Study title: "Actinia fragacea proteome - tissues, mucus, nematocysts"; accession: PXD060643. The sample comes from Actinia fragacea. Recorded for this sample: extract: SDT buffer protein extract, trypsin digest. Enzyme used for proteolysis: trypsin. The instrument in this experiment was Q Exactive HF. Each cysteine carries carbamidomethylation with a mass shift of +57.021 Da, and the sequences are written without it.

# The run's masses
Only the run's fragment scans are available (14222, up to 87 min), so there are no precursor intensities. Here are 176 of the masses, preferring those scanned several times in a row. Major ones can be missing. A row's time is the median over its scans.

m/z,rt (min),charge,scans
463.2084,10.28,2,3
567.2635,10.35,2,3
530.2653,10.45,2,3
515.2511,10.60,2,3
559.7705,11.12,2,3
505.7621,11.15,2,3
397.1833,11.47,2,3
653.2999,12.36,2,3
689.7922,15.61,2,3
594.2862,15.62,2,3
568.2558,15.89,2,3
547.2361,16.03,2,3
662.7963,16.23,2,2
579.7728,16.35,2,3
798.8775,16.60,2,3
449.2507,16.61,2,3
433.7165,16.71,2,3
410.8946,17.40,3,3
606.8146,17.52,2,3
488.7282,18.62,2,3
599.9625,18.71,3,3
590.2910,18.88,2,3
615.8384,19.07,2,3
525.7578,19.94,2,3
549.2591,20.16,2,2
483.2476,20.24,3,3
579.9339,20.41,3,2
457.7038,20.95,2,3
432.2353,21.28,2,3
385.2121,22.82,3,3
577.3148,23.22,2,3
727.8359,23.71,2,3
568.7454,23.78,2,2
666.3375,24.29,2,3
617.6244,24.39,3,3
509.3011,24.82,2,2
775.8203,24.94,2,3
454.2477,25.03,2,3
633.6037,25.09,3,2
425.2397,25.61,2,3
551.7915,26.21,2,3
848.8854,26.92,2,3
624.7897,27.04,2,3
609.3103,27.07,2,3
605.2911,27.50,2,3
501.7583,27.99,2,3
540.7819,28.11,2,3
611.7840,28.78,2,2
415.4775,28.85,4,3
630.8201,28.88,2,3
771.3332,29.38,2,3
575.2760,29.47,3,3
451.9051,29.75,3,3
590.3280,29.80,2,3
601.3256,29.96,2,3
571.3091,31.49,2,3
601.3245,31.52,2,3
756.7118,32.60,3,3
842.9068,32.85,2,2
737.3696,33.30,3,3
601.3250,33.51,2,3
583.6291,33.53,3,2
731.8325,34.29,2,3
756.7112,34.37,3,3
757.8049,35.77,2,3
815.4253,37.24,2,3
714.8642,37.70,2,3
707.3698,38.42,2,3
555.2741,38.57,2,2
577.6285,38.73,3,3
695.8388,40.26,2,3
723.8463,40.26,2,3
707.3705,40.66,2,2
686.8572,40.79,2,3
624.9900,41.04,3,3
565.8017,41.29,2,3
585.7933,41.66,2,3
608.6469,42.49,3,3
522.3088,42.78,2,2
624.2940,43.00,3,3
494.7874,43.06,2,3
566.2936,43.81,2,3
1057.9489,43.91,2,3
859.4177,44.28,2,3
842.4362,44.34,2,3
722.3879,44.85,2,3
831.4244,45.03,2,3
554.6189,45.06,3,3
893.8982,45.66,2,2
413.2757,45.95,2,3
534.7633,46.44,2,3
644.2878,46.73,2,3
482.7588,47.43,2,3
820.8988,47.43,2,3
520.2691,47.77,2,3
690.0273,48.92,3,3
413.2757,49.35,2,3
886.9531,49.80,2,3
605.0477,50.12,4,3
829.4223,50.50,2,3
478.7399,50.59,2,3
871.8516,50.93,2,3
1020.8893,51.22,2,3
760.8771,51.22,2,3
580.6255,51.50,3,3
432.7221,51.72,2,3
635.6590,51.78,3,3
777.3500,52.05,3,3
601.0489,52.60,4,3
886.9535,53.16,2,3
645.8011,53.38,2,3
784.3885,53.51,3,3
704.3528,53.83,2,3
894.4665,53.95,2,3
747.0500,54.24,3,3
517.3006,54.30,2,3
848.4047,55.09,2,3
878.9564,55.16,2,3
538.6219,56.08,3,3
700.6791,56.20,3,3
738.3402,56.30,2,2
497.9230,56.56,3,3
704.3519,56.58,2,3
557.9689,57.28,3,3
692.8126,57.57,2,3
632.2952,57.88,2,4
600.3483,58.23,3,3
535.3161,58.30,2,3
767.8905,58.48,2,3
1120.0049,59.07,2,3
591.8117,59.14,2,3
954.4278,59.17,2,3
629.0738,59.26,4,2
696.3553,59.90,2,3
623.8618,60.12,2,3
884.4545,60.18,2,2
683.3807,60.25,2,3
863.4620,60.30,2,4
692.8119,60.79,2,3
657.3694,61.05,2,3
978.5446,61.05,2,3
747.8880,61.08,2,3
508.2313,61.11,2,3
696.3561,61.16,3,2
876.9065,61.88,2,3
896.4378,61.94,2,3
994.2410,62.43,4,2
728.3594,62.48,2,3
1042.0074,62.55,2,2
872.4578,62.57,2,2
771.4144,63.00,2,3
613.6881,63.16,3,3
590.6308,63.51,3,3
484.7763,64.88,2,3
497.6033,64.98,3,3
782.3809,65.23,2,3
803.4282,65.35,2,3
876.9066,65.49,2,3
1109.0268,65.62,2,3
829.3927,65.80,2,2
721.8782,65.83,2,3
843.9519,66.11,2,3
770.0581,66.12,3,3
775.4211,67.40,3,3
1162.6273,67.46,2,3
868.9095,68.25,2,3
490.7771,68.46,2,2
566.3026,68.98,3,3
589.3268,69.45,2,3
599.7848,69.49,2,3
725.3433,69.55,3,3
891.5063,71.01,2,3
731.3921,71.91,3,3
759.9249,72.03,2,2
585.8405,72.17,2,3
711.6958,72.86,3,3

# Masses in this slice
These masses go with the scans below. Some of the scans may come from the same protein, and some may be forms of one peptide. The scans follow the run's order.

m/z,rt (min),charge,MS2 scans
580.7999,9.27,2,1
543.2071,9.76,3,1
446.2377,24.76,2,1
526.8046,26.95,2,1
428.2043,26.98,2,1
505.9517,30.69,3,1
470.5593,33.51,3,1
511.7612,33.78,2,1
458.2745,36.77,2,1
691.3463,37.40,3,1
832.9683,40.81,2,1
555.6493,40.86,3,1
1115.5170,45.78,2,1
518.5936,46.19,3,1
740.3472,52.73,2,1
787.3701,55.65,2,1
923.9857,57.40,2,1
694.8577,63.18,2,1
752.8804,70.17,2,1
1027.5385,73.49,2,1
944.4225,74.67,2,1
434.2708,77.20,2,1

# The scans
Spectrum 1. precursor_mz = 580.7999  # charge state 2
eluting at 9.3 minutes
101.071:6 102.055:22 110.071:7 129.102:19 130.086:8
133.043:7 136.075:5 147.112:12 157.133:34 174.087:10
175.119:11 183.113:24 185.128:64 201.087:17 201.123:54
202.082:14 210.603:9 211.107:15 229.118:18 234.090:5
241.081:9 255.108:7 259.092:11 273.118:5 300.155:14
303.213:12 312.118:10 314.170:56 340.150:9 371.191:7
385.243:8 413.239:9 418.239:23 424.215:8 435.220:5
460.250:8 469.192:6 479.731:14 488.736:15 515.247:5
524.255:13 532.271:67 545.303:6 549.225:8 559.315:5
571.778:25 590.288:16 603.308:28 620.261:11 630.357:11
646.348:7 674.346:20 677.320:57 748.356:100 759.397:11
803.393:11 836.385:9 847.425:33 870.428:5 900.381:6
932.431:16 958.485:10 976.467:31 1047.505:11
Putative peptide: LAEVASGDDRK
Confidence: confident
From: 14-3-3-like protein 2 (LOC116286467, A0A6P8H7Y1, Actinia tenebrosa)
Annotation: 102.055 is immonium E; 129.102 is y1-18; 130.086 is y1-17; 147.112 is y1; 157.133 is a2; 185.128 is b2; 201.087 is int. AE; 201.123 is int. EV-28; 211.107 is int. EV-18; 229.118 is int. EV; 300.155 is int. AEV; 303.213 is y2; 314.170 is b3; 371.191 is int. AEVA; 385.243 is a4; 413.239 is b4; 418.239 is y3; 424.215 is y8^2+; 479.731 is y9-18^2+; 488.736 is y9^2+; 515.247 is y10-18^2+; 524.255 is y10^2+; 590.288 is y5; 677.320 is y6; 748.356 is y7; 847.425 is y8; 976.467 is y9; 1047.505 is y10

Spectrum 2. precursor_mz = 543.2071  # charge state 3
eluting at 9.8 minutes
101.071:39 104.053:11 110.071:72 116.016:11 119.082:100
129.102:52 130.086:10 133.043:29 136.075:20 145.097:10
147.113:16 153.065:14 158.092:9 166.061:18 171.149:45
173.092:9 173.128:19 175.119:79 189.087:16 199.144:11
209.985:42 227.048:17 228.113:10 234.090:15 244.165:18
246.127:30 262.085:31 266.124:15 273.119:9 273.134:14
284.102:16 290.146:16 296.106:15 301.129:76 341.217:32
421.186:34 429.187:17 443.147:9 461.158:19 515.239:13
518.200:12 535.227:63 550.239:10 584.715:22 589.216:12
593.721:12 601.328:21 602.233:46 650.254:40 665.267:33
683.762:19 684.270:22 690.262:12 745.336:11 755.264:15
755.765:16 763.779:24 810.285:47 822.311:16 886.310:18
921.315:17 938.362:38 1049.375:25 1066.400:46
Putative peptide: TCYHQQCDNMDR
Confidence: confident
From: Uncharacterized protein LOC116286317 (LOC116286317, A0A6P8H7E4, Actinia tenebrosa)
Annotation: 101.071 is immonium Q; 104.053 is immonium M; 110.071 is immonium H; 133.043 is immonium C(cam); 136.075 is immonium Y; 158.092 is y1-17; 175.119 is y1; 234.090 is a2; 262.085 is b2; 266.124 is int. HQ; 273.119 is y2-17; 273.134 is int. YH-28; 290.146 is y2; 301.129 is int. YH; 421.186 is y3; 429.187 is int. YHQ; 461.158 is y7-17^2+; 518.200 is y4-17; 535.227 is y4; 589.216 is int. CYHQ; 593.721 is y9-17^2+; 602.233 is y9^2+; 650.254 is y5; 683.762 is y10^2+; 684.270 is y10^2+ iso1; 690.262 is b5; 755.264 is y11-17^2+; 755.765 is y11-17^2+ iso1; 763.779 is y11^2+; 810.285 is y6; 921.315 is y7-17; 1049.375 is y8-17; 1066.400 is y8

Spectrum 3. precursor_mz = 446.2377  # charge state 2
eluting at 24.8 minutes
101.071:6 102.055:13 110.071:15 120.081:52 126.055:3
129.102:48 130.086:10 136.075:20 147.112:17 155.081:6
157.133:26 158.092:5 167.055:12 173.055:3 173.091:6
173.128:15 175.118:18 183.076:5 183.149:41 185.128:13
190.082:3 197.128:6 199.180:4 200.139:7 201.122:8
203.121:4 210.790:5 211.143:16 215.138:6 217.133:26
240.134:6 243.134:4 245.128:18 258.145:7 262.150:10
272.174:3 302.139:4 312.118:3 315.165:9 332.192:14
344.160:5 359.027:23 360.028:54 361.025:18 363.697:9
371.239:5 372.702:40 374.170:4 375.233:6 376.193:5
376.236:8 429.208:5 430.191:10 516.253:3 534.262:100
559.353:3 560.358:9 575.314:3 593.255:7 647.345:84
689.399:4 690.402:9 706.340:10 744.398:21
Putative peptide: FPLSANSR
Confidence: confident
From: Dihydrolipoyl dehydrogenase (LOC116287806, A0A6P8H1U8, Actinia tenebrosa)
Annotation: 120.081 is immonium F; 158.092 is y1-17; 173.128 is int. LS-28; 175.118 is y1; 183.149 is int. PL-28; 201.122 is int. LS; 211.143 is int. PL; 217.133 is a2; 245.128 is b2; 262.150 is y2; 363.697 is y7-18^2+; 372.702 is y7^2+; 376.193 is y3; 516.253 is y5-18; 534.262 is y5; 647.345 is y6; 744.398 is y7

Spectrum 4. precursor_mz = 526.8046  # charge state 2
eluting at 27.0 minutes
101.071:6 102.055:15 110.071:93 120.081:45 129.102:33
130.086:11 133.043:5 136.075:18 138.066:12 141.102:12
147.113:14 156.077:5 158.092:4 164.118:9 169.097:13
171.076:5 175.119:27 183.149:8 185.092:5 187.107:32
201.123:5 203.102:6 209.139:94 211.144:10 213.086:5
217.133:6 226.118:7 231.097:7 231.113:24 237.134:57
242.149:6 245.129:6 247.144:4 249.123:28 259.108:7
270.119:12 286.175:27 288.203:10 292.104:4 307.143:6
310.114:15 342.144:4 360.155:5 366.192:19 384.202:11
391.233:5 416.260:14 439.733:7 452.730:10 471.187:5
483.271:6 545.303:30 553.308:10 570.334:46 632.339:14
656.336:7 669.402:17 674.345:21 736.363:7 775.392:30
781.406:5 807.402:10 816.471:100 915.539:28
Putative peptide: HVFVPIGGAR
Confidence: confident
From: VWFA domain-containing protein (LOC116307829, A0A6P8J883, Actinia tenebrosa)
Annotation: 110.071 is immonium H; 120.081 is immonium F; 158.092 is y1-17; 175.119 is y1; 183.149 is int. PI-28; 209.139 is a2; 211.144 is int. PI; 237.134 is b2; 247.144 is int. VF; 366.192 is b3-18; 384.202 is b3; 483.271 is b4; 553.308 is y6-17; 570.334 is y6; 669.402 is y7; 816.471 is y8; 915.539 is y9

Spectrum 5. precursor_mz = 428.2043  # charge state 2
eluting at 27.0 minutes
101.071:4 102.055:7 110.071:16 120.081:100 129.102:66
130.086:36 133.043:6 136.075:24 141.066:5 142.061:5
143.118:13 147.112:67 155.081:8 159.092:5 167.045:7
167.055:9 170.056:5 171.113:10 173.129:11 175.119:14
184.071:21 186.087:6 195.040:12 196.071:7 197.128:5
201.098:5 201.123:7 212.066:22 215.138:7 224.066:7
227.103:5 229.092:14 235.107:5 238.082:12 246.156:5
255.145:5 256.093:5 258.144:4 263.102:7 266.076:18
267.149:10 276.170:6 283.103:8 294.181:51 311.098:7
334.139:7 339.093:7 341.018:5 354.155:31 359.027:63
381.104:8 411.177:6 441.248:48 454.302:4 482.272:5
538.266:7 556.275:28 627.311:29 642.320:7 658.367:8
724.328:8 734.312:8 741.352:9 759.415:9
Putative peptide: NNADFFK
Confidence: confident
From: Uroporphyrinogen decarboxylase (LOC116294833, A0A6P8HPR4, Actinia tenebrosa)
Annotation: 120.081 is immonium F; 129.102 is y1-18; 130.086 is y1-17; 147.112 is y1; 186.087 is int. NA; 201.098 is a2; 212.066 is b2-17; 229.092 is b2; 235.107 is int. DF-28; 263.102 is int. DF; 276.170 is y2-18; 283.103 is b3-17; 294.181 is y2; 334.139 is int. ADF; 441.248 is y3; 538.266 is y4-18; 556.275 is y4; 627.311 is y5; 724.328 is y6-17; 741.352 is y6

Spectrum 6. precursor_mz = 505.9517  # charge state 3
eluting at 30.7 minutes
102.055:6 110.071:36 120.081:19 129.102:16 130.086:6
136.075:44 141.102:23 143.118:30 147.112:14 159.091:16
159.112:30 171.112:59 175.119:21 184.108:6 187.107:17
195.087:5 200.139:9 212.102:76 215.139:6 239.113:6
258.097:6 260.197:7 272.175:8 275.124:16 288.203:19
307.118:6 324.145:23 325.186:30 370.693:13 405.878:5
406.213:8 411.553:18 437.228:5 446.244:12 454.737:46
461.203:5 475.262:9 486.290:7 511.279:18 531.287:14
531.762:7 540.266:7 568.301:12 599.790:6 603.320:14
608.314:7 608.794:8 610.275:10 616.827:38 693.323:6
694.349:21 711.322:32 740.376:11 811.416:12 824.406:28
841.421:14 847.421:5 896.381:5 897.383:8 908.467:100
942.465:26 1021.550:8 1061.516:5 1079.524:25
Putative peptide: VALPNLPAHQQTAR
Confidence: confident
From: Uncharacterized protein LOC116300823 (LOC116300823, A0A6P8IFX5, Actinia tenebrosa)
Annotation: 110.071 is immonium H; 143.118 is a2; 171.112 is b2; 175.119 is y1; 325.186 is int. LPN; 370.693 is y6^2+; 406.213 is y7^2+; 411.553 is y11^3+; 454.737 is y8^2+; 475.262 is y4; 511.279 is y9^2+; 568.301 is y10^2+; 603.320 is y5; 608.314 is y11-17^2+; 616.827 is y11^2+; 740.376 is y6; 811.416 is y7; 908.467 is y8; 1021.550 is y9

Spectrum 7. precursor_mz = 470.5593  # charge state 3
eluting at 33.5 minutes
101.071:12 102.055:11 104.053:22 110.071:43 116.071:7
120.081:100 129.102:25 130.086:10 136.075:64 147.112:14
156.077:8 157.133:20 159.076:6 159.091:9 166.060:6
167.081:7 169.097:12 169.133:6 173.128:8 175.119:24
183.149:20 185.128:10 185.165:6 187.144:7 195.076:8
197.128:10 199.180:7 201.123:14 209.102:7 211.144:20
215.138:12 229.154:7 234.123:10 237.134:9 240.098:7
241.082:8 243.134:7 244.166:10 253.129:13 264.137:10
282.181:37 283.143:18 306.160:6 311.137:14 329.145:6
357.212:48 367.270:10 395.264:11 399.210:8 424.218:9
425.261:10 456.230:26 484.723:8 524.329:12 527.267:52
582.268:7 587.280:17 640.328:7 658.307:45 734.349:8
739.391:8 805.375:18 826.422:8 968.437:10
Putative peptide: QEAIYFMAGHSR
Confidence: confident
From: Endoplasmin-like (LOC116304863, A0A6P8IX34, Actinia tenebrosa)
Annotation: 101.071 is a1; 102.055 is immonium E; 104.053 is immonium M; 110.071 is immonium H; 120.081 is immonium F; 136.075 is immonium Y; 157.133 is int. AI-28; 175.119 is y1; 185.128 is int. AI; 240.098 is b2-18; 241.082 is b2-17; 264.137 is y5^2+; 311.137 is b3-18; 329.145 is b3; 399.210 is y3; 424.218 is b4-18; 456.230 is y4; 484.723 is y8^2+; 527.267 is y5; 587.280 is b5-18; 658.307 is y6; 734.349 is b6-18; 805.375 is y7; 968.437 is y8

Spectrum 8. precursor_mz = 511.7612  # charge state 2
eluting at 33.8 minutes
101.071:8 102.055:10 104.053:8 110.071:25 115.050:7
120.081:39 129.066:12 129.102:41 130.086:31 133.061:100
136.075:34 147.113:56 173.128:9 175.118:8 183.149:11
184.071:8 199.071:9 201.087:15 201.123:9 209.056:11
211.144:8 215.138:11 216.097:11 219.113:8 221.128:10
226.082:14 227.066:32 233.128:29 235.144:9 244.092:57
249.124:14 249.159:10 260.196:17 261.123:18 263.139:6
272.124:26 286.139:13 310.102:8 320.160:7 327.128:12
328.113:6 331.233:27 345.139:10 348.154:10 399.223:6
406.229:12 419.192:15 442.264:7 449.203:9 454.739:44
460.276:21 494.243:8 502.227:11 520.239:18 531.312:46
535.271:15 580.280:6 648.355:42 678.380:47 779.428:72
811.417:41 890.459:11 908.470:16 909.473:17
Putative peptide: DQTFAEAIK
Confidence: confident
From: Lysosomal aspartic protease-like (LOC116286470, A0A6P8H8V3, Actinia tenebrosa)
Annotation: 101.071 is immonium Q; 102.055 is immonium E; 120.081 is immonium F; 129.102 is y1-18; 130.086 is y1-17; 147.113 is y1; 201.087 is int. AE; 216.097 is a2; 219.113 is int. FA; 221.128 is int. TF-28; 226.082 is b2-18; 227.066 is b2-17; 244.092 is b2; 249.124 is int. TF; 260.196 is y2; 272.124 is int. AEA; 320.160 is int. TFA; 327.128 is b3-18; 328.113 is b3-17; 331.233 is y3; 345.139 is b3; 348.154 is int. FAE; 419.192 is int. FAEA; 442.264 is y4-18; 449.203 is int. TFAE; 460.276 is y4; 531.312 is y5; 678.380 is y6; 779.428 is y7; 890.459 is y8-17

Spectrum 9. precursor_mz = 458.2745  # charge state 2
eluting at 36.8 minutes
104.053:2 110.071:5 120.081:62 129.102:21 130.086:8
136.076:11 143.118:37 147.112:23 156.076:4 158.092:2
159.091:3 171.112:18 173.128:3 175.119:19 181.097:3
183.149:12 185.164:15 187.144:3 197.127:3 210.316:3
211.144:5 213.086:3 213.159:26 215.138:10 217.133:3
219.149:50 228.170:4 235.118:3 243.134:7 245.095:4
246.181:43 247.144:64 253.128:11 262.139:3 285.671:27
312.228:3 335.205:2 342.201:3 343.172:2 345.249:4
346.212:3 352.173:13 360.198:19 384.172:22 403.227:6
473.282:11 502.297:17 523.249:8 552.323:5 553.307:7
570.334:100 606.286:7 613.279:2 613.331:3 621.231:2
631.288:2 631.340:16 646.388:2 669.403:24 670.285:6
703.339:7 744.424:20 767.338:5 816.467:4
Relative to scan 4, the neutral mass is about 137.06 Da lighter. Shared peaks include that scan's y1, y6, y7 and y8. Moved by the same mass: that scan's b3 to 247.144 (b2 here), b4 to 346.212 (b3 here).
Putative peptide: VFVPIGGAR
Confidence: confident
From: VWFA domain-containing protein (LOC116307829, A0A6P8J883, Actinia tenebrosa)
Annotation: 120.081 is immonium F; 143.118 is int. IG-28; 158.092 is y1-17; 171.112 is int. IG; 175.119 is y1; 183.149 is int. PI-28; 197.127 is int. VP; 211.144 is int. PI; 219.149 is a2; 247.144 is b2; 285.671 is y6^2+; 335.205 is y7^2+; 343.172 is y4-17; 346.212 is b3; 360.198 is y4; 473.282 is y5; 553.307 is y6-17; 570.334 is y6; 669.403 is y7; 816.467 is y8

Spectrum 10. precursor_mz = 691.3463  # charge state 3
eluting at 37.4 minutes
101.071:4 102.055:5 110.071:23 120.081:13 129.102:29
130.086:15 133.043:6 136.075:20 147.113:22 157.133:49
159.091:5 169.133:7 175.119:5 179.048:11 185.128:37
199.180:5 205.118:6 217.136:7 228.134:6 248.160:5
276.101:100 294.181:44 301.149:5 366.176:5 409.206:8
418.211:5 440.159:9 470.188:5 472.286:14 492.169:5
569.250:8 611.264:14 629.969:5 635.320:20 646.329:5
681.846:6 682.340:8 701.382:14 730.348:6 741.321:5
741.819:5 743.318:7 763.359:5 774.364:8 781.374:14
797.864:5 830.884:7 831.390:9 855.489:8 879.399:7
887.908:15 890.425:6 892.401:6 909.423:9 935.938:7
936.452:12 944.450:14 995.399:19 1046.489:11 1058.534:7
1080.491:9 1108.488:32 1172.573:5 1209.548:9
Putative peptide: ALLNNSHLYHQAVSDDFK
Confidence: confident
From: Dihydrolipoyl dehydrogenase (LOC116287806, A0A6P8H1U8, Actinia tenebrosa)
Annotation: 101.071 is immonium Q; 110.071 is immonium H; 120.081 is immonium F; 129.102 is y1-18; 130.086 is y1-17; 136.075 is immonium Y; 147.113 is y1; 157.133 is a2; 185.128 is b2; 228.134 is int. LN; 294.181 is y2; 409.206 is y3; 611.264 is y5; 629.969 is y16^3+; 646.329 is b11^2+; 681.846 is b12^2+; 730.348 is y12^2+; 763.359 is y7-18; 781.374 is y7; 830.884 is y14^2+; 831.390 is y14^2+ iso1; 879.399 is y15-17^2+; 887.908 is y15^2+; 892.401 is y8-17; 909.423 is y8; 935.938 is y16-17^2+; 944.450 is y16^2+; 1046.489 is y9; 1209.548 is y10

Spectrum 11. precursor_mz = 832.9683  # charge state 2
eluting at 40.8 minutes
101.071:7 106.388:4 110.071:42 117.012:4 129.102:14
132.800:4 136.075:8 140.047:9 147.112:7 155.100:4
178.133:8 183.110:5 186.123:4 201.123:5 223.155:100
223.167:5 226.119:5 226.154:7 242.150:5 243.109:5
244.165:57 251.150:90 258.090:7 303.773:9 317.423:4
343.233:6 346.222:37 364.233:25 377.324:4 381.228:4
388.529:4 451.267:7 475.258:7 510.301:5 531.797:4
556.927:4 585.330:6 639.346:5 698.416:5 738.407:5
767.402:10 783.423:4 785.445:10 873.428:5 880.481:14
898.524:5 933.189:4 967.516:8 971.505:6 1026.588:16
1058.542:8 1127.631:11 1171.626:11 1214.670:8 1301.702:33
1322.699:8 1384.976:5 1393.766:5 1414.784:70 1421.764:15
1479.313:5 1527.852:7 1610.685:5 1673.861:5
Putative peptide: HIISSTGALSLQNVPK
Confidence: confident
From: Dihydrolipoyl dehydrogenase (LOC116287806, A0A6P8H1U8, Actinia tenebrosa)
Annotation: 101.071 is immonium Q; 110.071 is immonium H; 129.102 is y1-18; 147.112 is y1; 183.110 is int. IS-18; 201.123 is int. IS; 223.155 is a2; 226.154 is y2-18; 242.150 is int. LQ; 243.109 is int. QN; 244.165 is y2; 251.150 is b2; 343.233 is y3; 346.222 is b3-18; 364.233 is b3; 451.267 is b4; 475.258 is b10-18^2+; 531.797 is b11-18^2+; 585.330 is y5; 639.346 is b6; 698.416 is y6; 767.402 is b8; 785.445 is y7; 880.481 is b9; 898.524 is y8; 967.516 is b10; 1026.588 is y10; 1127.631 is y11; 1214.670 is y12; 1301.702 is y13; 1322.699 is b13; 1393.766 is a14; 1414.784 is y14; 1421.764 is b14; 1527.852 is y15

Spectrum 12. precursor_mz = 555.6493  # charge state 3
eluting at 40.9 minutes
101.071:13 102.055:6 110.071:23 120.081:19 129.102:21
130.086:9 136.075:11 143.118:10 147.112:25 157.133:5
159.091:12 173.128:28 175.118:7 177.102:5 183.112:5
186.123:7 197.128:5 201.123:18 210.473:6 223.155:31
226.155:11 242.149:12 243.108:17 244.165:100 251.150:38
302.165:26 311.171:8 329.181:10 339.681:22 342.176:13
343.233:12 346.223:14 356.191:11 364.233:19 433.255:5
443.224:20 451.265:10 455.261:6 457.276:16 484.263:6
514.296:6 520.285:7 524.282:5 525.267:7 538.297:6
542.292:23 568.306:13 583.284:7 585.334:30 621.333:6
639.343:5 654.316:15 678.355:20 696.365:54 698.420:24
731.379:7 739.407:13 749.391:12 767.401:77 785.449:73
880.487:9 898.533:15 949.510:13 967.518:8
The same neutral mass as scan 11, at another charge and at about the same time. Recurring here: that scan's b10, y1, y2, y3, y5, y6, y7 and y8.
Putative peptide: HIISSTGALSLQNVPK
Confidence: confident
From: Dihydrolipoyl dehydrogenase (LOC116287806, A0A6P8H1U8, Actinia tenebrosa)
Annotation: 101.071 is immonium Q; 110.071 is immonium H; 129.102 is y1-18; 130.086 is y1-17; 147.112 is y1; 173.128 is int. IS-28; 183.112 is int. IS-18; 197.128 is int. VP; 201.123 is int. IS; 223.155 is a2; 226.155 is y2-18; 242.149 is int. LQ; 243.108 is int. QN; 244.165 is y2; 251.150 is b2; 311.171 is b6-18^2+; 329.181 is int. SLQ; 339.681 is b7-18^2+; 342.176 is int. QNV; 343.233 is y3; 346.223 is b3-18; 356.191 is int. LQN; 364.233 is b3; 433.255 is b4-18; 443.224 is int. SLQN; 451.265 is b4; 455.261 is int. LQNV; 457.276 is y4; 484.263 is b10^2+; 520.285 is b5-18; 538.297 is b5; 568.306 is y5-17; 585.334 is y5; 621.333 is b6-18; 639.343 is b6; 678.355 is b7-18; 696.365 is b7; 698.420 is y6; 739.407 is a8; 749.391 is b8-18; 767.401 is b8; 785.449 is y7; 880.487 is b9; 898.533 is y8; 949.510 is b10-18; 967.518 is b10

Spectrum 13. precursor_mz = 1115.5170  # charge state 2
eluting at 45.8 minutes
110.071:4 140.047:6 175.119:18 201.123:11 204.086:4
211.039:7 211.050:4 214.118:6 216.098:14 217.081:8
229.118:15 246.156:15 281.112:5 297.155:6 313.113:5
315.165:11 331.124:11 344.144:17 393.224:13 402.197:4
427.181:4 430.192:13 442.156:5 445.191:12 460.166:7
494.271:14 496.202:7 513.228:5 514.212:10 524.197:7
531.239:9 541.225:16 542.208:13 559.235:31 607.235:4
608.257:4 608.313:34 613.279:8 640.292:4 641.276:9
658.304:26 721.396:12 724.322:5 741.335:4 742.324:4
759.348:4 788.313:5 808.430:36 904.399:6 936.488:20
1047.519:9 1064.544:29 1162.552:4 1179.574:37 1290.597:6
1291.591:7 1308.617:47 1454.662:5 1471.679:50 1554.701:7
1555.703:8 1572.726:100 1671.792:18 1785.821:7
Putative peptide: VEDTNVTYEDQQSINTFAR
Confidence: confident
From: Prefoldin subunit 4 (LOC116289856, A0A6P8HBZ4, Actinia tenebrosa)
Annotation: 175.119 is y1; 201.123 is a2; 214.118 is int. NV; 216.098 is int. TN; 217.081 is int. DT; 229.118 is b2; 246.156 is y2; 297.155 is int. TNV-18; 313.113 is int. DTN-18; 315.165 is int. TNV; 331.124 is int. DTN; 344.144 is b3; 393.224 is y3; 427.181 is b4-18; 430.192 is int. DTNV; 445.191 is b4; 460.166 is int. EDTN; 494.271 is y4; 531.239 is a5; 541.225 is b5-18; 542.208 is b5-17; 559.235 is b5; 608.313 is y5; 640.292 is b6-18; 641.276 is b6-17; 658.304 is b6; 721.396 is y6; 741.335 is b7-18; 742.324 is b7-17; 759.348 is b7; 808.430 is y7; 904.399 is b8-18; 936.488 is y8; 1047.519 is y9-17; 1064.544 is y9; 1162.552 is y10-17; 1179.574 is y10; 1290.597 is y11-18; 1291.591 is y11-17; 1308.617 is y11; 1454.662 is y12-17; 1471.679 is y12; 1554.701 is y13-18; 1555.703 is y13-17; 1572.726 is y13; 1671.792 is y14; 1785.821 is y15

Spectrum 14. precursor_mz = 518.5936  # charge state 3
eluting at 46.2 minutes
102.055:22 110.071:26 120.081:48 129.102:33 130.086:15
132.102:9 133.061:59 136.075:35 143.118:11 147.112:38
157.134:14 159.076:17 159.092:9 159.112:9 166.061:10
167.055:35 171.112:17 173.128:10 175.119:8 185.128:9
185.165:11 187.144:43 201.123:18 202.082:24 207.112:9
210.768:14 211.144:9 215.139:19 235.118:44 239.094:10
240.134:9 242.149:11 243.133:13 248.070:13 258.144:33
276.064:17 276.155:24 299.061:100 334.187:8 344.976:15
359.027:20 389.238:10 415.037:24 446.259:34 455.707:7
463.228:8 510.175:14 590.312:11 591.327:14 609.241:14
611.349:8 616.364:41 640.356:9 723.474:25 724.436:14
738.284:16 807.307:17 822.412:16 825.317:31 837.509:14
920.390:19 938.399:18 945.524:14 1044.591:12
Putative peptide: DCPHVESLVAGIEK
Confidence: confident
From: Uncharacterized protein LOC116306837 (LOC116306837, A0A6P8IZ83, Actinia tenebrosa)
Annotation: 102.055 is immonium E; 110.071 is immonium H; 129.102 is y1-18; 130.086 is y1-17; 147.112 is y1; 242.149 is int. AGI; 248.070 is a2; 258.144 is y2-18; 276.064 is b2; 276.155 is y2; 334.187 is int. PHV; 389.238 is y3; 446.259 is y4; 463.228 is int. PHVE; 510.175 is b4; 591.327 is y11^2+; 609.241 is b5; 616.364 is y6; 738.284 is b6; 807.307 is b7-18; 825.317 is b7; 920.390 is b8-18; 938.399 is b8; 945.524 is y9; 1044.591 is y10

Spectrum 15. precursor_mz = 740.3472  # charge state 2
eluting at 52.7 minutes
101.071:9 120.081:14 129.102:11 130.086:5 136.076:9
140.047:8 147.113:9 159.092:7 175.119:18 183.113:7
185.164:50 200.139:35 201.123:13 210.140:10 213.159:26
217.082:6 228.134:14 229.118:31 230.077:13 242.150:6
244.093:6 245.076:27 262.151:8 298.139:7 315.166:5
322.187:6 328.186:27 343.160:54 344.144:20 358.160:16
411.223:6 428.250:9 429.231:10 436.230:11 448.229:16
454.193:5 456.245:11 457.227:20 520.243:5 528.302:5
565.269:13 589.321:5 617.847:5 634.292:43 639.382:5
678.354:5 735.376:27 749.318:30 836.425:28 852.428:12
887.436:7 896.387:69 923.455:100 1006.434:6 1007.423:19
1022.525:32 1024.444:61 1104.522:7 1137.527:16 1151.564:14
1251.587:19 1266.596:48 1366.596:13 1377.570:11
Putative peptide: LDNLQFDGEWSR
Confidence: confident
From: VWFA domain-containing protein (LOC116307829, A0A6P8J883, Actinia tenebrosa)
Annotation: 101.071 is immonium Q; 120.081 is immonium F; 159.092 is immonium W; 175.119 is y1; 201.123 is a2; 229.118 is b2; 262.151 is y2; 315.166 is a3; 343.160 is b3; 428.250 is a4; 448.229 is y3; 456.245 is b4; 634.292 is y5; 749.318 is y6; 896.387 is y7; 1006.434 is y8-18; 1007.423 is y8-17; 1024.444 is y8; 1137.527 is y9; 1366.596 is y11

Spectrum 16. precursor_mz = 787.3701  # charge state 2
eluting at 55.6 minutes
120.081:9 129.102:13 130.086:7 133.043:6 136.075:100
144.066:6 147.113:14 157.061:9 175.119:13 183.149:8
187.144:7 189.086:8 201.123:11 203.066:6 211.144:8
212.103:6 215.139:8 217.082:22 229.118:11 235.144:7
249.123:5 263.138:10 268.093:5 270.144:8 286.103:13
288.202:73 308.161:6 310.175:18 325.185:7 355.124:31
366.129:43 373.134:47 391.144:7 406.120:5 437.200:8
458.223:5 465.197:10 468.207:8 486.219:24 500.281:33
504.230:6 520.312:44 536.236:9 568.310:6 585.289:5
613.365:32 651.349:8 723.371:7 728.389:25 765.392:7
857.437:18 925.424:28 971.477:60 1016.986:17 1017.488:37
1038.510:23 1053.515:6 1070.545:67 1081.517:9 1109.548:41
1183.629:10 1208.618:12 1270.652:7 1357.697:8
Putative peptide: SDYVALCNMPIYK
Confidence: confident
From: Aminopeptidase (LOC116303662, A0A6P8IQB2, Actinia tenebrosa)
Annotation: 129.102 is y1-18; 130.086 is y1-17; 133.043 is immonium C(cam); 136.075 is immonium Y; 147.113 is y1; 203.066 is b2; 310.175 is y2; 366.129 is b3; 406.120 is int. CNM; 437.200 is a4; 465.197 is b4; 520.312 is y4; 536.236 is b5; 651.349 is y5; 765.392 is y6; 925.424 is y7; 1038.510 is y8; 1109.548 is y9; 1208.618 is y10

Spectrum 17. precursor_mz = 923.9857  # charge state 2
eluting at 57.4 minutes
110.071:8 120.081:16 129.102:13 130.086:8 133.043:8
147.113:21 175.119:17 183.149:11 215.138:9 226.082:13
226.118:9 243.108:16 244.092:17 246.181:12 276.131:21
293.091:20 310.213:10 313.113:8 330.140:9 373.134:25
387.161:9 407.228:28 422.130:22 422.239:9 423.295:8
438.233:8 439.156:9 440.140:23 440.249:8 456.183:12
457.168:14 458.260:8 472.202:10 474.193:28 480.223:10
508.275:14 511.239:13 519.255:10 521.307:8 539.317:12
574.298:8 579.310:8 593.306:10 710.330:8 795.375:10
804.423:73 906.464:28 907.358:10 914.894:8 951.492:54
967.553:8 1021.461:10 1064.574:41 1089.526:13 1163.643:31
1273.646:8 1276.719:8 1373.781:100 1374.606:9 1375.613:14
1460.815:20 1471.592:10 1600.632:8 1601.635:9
Putative peptide: GSNQSPIVIFPQATPYK
Confidence: confident
From: Carbonic anhydrase 2-like (LOC116306267, A0A6P8IYA8, Actinia tenebrosa)
Annotation: 120.081 is immonium F; 129.102 is y1-18; 130.086 is y1-17; 147.113 is y1; 226.118 is int. PQ; 243.108 is int. NQ; 310.213 is int. PIV; 330.140 is int. SNQ; 387.161 is b4; 407.228 is y3; 423.295 is int. PIVI; 456.183 is b5-18; 457.168 is b5-17; 474.193 is b5; 508.275 is y4; 579.310 is y5; 804.423 is y7; 951.492 is y8; 1064.574 is y9; 1163.643 is y10; 1276.719 is y11; 1373.781 is y12; 1460.815 is y13

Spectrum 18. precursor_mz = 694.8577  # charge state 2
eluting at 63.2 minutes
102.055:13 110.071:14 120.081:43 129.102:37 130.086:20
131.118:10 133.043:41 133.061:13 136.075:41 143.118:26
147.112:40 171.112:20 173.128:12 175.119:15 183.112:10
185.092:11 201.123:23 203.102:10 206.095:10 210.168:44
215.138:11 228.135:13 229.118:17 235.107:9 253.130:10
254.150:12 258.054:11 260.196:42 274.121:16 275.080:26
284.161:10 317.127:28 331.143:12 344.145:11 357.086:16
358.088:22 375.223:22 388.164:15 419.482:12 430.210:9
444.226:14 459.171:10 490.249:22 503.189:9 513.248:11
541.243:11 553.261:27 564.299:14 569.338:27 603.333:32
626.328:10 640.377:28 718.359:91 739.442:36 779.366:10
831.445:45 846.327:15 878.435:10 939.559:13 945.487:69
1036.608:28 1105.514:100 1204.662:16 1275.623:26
Putative peptide: LGICNIDLDDLK
Confidence: confident
From: Uncharacterized protein LOC116289893 (LOC116289893, A0A6P8HC41, Actinia tenebrosa)
Annotation: 129.102 is y1-18; 130.086 is y1-17; 133.043 is immonium C(cam); 143.118 is a2; 147.112 is y1; 171.112 is b2; 201.123 is int. ID-28; 228.135 is int. NI; 229.118 is int. ID; 260.196 is y2; 274.121 is int. IC; 275.080 is int. CN; 331.143 is int. GIC; 344.145 is int. DLD; 375.223 is y3; 388.164 is int. ICN; 444.226 is b4; 459.171 is int. DLDD; 490.249 is y4; 503.189 is int. CNID; 541.243 is b5-17; 553.261 is y9^2+; 603.333 is y5; 718.359 is y6; 831.445 is y7; 945.487 is y8; 1105.514 is y9; 1275.623 is y11

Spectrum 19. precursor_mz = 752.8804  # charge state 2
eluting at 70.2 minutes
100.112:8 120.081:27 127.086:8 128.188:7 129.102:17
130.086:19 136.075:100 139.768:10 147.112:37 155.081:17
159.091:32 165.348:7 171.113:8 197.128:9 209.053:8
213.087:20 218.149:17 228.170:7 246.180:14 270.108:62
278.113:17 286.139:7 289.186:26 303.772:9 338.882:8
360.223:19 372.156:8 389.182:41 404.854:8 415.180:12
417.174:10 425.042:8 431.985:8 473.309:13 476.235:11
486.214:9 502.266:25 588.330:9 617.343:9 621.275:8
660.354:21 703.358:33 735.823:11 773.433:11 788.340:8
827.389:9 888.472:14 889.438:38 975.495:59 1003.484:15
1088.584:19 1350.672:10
Putative peptide: GPDFLSDIALDDVK
Confidence: confident
From: Metalloendopeptidase (LOC116287250, A0A6P8HAS9, Actinia tenebrosa)
Annotation: 120.081 is immonium F; 127.086 is a2; 129.102 is y1-18; 130.086 is y1-17; 147.112 is y1; 155.081 is b2; 228.170 is y2-18; 246.180 is y2; 270.108 is b3; 389.182 is a4; 415.180 is int. ALDD; 417.174 is b4; 476.235 is y4; 660.354 is y6; 773.433 is y7; 827.389 is b8-18; 888.472 is y8; 975.495 is y9; 1088.584 is y10; 1350.672 is y12

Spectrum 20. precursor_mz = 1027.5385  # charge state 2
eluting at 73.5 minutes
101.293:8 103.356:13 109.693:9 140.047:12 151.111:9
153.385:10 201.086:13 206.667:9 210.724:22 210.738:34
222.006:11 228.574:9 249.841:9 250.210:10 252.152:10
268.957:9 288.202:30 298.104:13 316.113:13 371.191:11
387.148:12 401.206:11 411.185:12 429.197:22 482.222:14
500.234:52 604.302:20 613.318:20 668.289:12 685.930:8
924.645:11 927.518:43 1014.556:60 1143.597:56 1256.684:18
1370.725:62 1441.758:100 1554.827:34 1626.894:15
Putative peptide: EADLAIANLESPLINSDIR
Confidence: confident
From: Uncharacterized protein LOC116304060 (LOC116304060, A0A6P8IR37, Actinia tenebrosa)
Annotation: 201.086 is b2; 288.202 is y2; 298.104 is b3-18; 316.113 is b3; 371.191 is int. ADLA; 411.185 is b4-18; 429.197 is b4; 482.222 is b5-18; 500.234 is b5; 604.302 is y5; 613.318 is b6; 927.518 is y8; 1014.556 is y9; 1143.597 is y10; 1256.684 is y11; 1370.725 is y12; 1441.758 is y13

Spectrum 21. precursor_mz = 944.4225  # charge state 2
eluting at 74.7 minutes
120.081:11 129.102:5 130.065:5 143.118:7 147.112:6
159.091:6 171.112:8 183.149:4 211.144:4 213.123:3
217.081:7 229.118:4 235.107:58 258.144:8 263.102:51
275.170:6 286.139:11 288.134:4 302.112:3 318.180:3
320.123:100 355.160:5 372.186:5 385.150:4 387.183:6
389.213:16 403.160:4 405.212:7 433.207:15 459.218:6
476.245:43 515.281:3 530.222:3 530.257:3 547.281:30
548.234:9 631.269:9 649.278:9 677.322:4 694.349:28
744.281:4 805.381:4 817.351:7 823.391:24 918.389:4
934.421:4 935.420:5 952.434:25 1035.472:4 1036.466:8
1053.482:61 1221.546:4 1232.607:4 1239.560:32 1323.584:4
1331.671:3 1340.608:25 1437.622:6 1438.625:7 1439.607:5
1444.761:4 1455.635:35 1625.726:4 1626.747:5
Putative peptide: DFGLDTWTEEFASNQK
Confidence: confident
From: Uncharacterized protein LOC116286317 (LOC116286317, A0A6P8H7E4, Actinia tenebrosa)
Annotation: 120.081 is immonium F; 129.102 is y1-18; 143.118 is int. GL-28; 147.112 is y1; 159.091 is immonium W; 171.112 is int. GL; 217.081 is int. DT; 229.118 is int. LD; 235.107 is a2; 258.144 is y2-17; 263.102 is b2; 275.170 is y2; 286.139 is int. GLD; 288.134 is int. TW; 302.112 is b3-18; 318.180 is int. FGL; 320.123 is b3; 372.186 is y3-17; 385.150 is int. DTW-18; 387.183 is int. GLDT; 389.213 is y3; 403.160 is int. DTW; 405.212 is a4; 433.207 is b4; 459.218 is y4-17; 476.245 is y4; 530.222 is b5-18; 530.257 is y5-17; 547.281 is y5; 548.234 is b5; 631.269 is b6-18; 649.278 is b6; 677.322 is y6-17; 694.349 is y6; 805.381 is y7-18; 817.351 is b7-18; 823.391 is y7; 918.389 is b8-18; 934.421 is y8-18; 935.420 is precursor-18^2+; 952.434 is y8; 1035.472 is y9-18; 1053.482 is y9; 1221.546 is y10-18; 1239.560 is y10; 1323.584 is y11-17; 1340.608 is y11; 1437.622 is y12-18; 1438.625 is y12-18 iso1; 1455.635 is y12; 1625.726 is y14

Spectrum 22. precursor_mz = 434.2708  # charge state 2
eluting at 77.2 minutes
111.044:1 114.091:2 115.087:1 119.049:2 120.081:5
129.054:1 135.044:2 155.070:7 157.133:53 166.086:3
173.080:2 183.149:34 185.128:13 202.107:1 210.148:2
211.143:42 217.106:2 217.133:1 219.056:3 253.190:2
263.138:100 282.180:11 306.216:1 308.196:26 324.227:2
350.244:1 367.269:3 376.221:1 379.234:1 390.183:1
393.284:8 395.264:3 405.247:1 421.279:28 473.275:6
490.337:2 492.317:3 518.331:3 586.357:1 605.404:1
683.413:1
Putative peptide: ALPIPLPF
Confidence: confident
From: Uncharacterized protein LOC116286317 (LOC116286317, A0A6P8H7E4, Actinia tenebrosa)
Annotation: 120.081 is immonium F; 157.133 is a2; 166.086 is y1; 183.149 is int. LP-28; 185.128 is b2; 211.143 is int. LP; 263.138 is y2; 282.180 is b3; 308.196 is int. PIP; 324.227 is int. LPI; 367.269 is a4; 376.221 is y3; 395.264 is b4; 421.279 is int. LPIP; 473.275 is y4; 492.317 is b5; 518.331 is int. PIPLP; 586.357 is y5; 605.404 is b6; 683.413 is y6

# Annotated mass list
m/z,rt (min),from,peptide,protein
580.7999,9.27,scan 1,LAEVASGDDRK,14-3-3-like protein 2 (A0A6P8H7Y1)
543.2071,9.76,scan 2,TCYHQQCDNMDR,Uncharacterized protein LOC116286317 (A0A6P8H7E4)
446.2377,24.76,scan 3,FPLSANSR,Dihydrolipoyl dehydrogenase (A0A6P8H1U8)
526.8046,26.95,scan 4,HVFVPIGGAR,VWFA domain-containing protein (A0A6P8J883)
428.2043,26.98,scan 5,NNADFFK,Uroporphyrinogen decarboxylase (A0A6P8HPR4)
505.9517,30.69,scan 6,VALPNLPAHQQTAR,Uncharacterized protein LOC116300823 (A0A6P8IFX5)
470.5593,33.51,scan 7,QEAIYFMAGHSR,Endoplasmin-like (A0A6P8IX34)
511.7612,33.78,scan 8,DQTFAEAIK,Lysosomal aspartic protease-like (A0A6P8H8V3)
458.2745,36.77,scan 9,VFVPIGGAR,VWFA domain-containing protein (A0A6P8J883)
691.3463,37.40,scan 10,ALLNNSHLYHQAVSDDFK,Dihydrolipoyl dehydrogenase (A0A6P8H1U8)
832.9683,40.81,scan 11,HIISSTGALSLQNVPK,Dihydrolipoyl dehydrogenase (A0A6P8H1U8)
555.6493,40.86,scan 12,HIISSTGALSLQNVPK,Dihydrolipoyl dehydrogenase (A0A6P8H1U8)
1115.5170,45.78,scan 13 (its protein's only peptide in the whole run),VEDTNVTYEDQQSINTFAR,Prefoldin subunit 4 (A0A6P8HBZ4) (rests on one peptide)
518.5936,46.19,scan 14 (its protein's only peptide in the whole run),DCPHVESLVAGIEK,Uncharacterized protein LOC116306837 (A0A6P8IZ83) (rests on one peptide)
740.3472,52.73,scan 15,LDNLQFDGEWSR,VWFA domain-containing protein (A0A6P8J883)
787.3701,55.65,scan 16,SDYVALCNMPIYK,Aminopeptidase (A0A6P8IQB2)
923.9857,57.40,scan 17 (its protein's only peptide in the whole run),GSNQSPIVIFPQATPYK,Carbonic anhydrase 2-like (A0A6P8IYA8) (rests on one peptide)
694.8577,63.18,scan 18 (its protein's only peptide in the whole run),LGICNIDLDDLK,Uncharacterized protein LOC116289893 (A0A6P8HC41) (rests on one peptide)
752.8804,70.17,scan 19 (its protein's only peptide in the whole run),GPDFLSDIALDDVK,Metalloendopeptidase (A0A6P8HAS9) (rests on one peptide)
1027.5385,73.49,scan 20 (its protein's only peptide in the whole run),EADLAIANLESPLINSDIR,Uncharacterized protein LOC116304060 (A0A6P8IR37) (rests on one peptide)
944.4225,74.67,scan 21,DFGLDTWTEEFASNQK,Uncharacterized protein LOC116286317 (A0A6P8H7E4)
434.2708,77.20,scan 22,ALPIPLPF,Uncharacterized protein LOC116286317 (A0A6P8H7E4)

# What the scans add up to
- Scans 2, 21 and 22: 3 peptides of Uncharacterized protein LOC116286317 (LOC116286317, A0A6P8H7E4, Actinia tenebrosa). These scans cover residues 60-75, 264-271 and 321-332 of its 521 residues.
- Scans 3, 10, 11 and 12: 3 peptides of Dihydrolipoyl dehydrogenase (LOC116287806, A0A6P8H1U8, Actinia tenebrosa). These scans cover residues 92-109, 201-216 and 423-430 of its 511 residues.
- Scans 4, 9 and 15: 3 peptides of VWFA domain-containing protein (LOC116307829, A0A6P8J883, Actinia tenebrosa). These scans cover residues 173-184 and 195-204 of its 491 residues.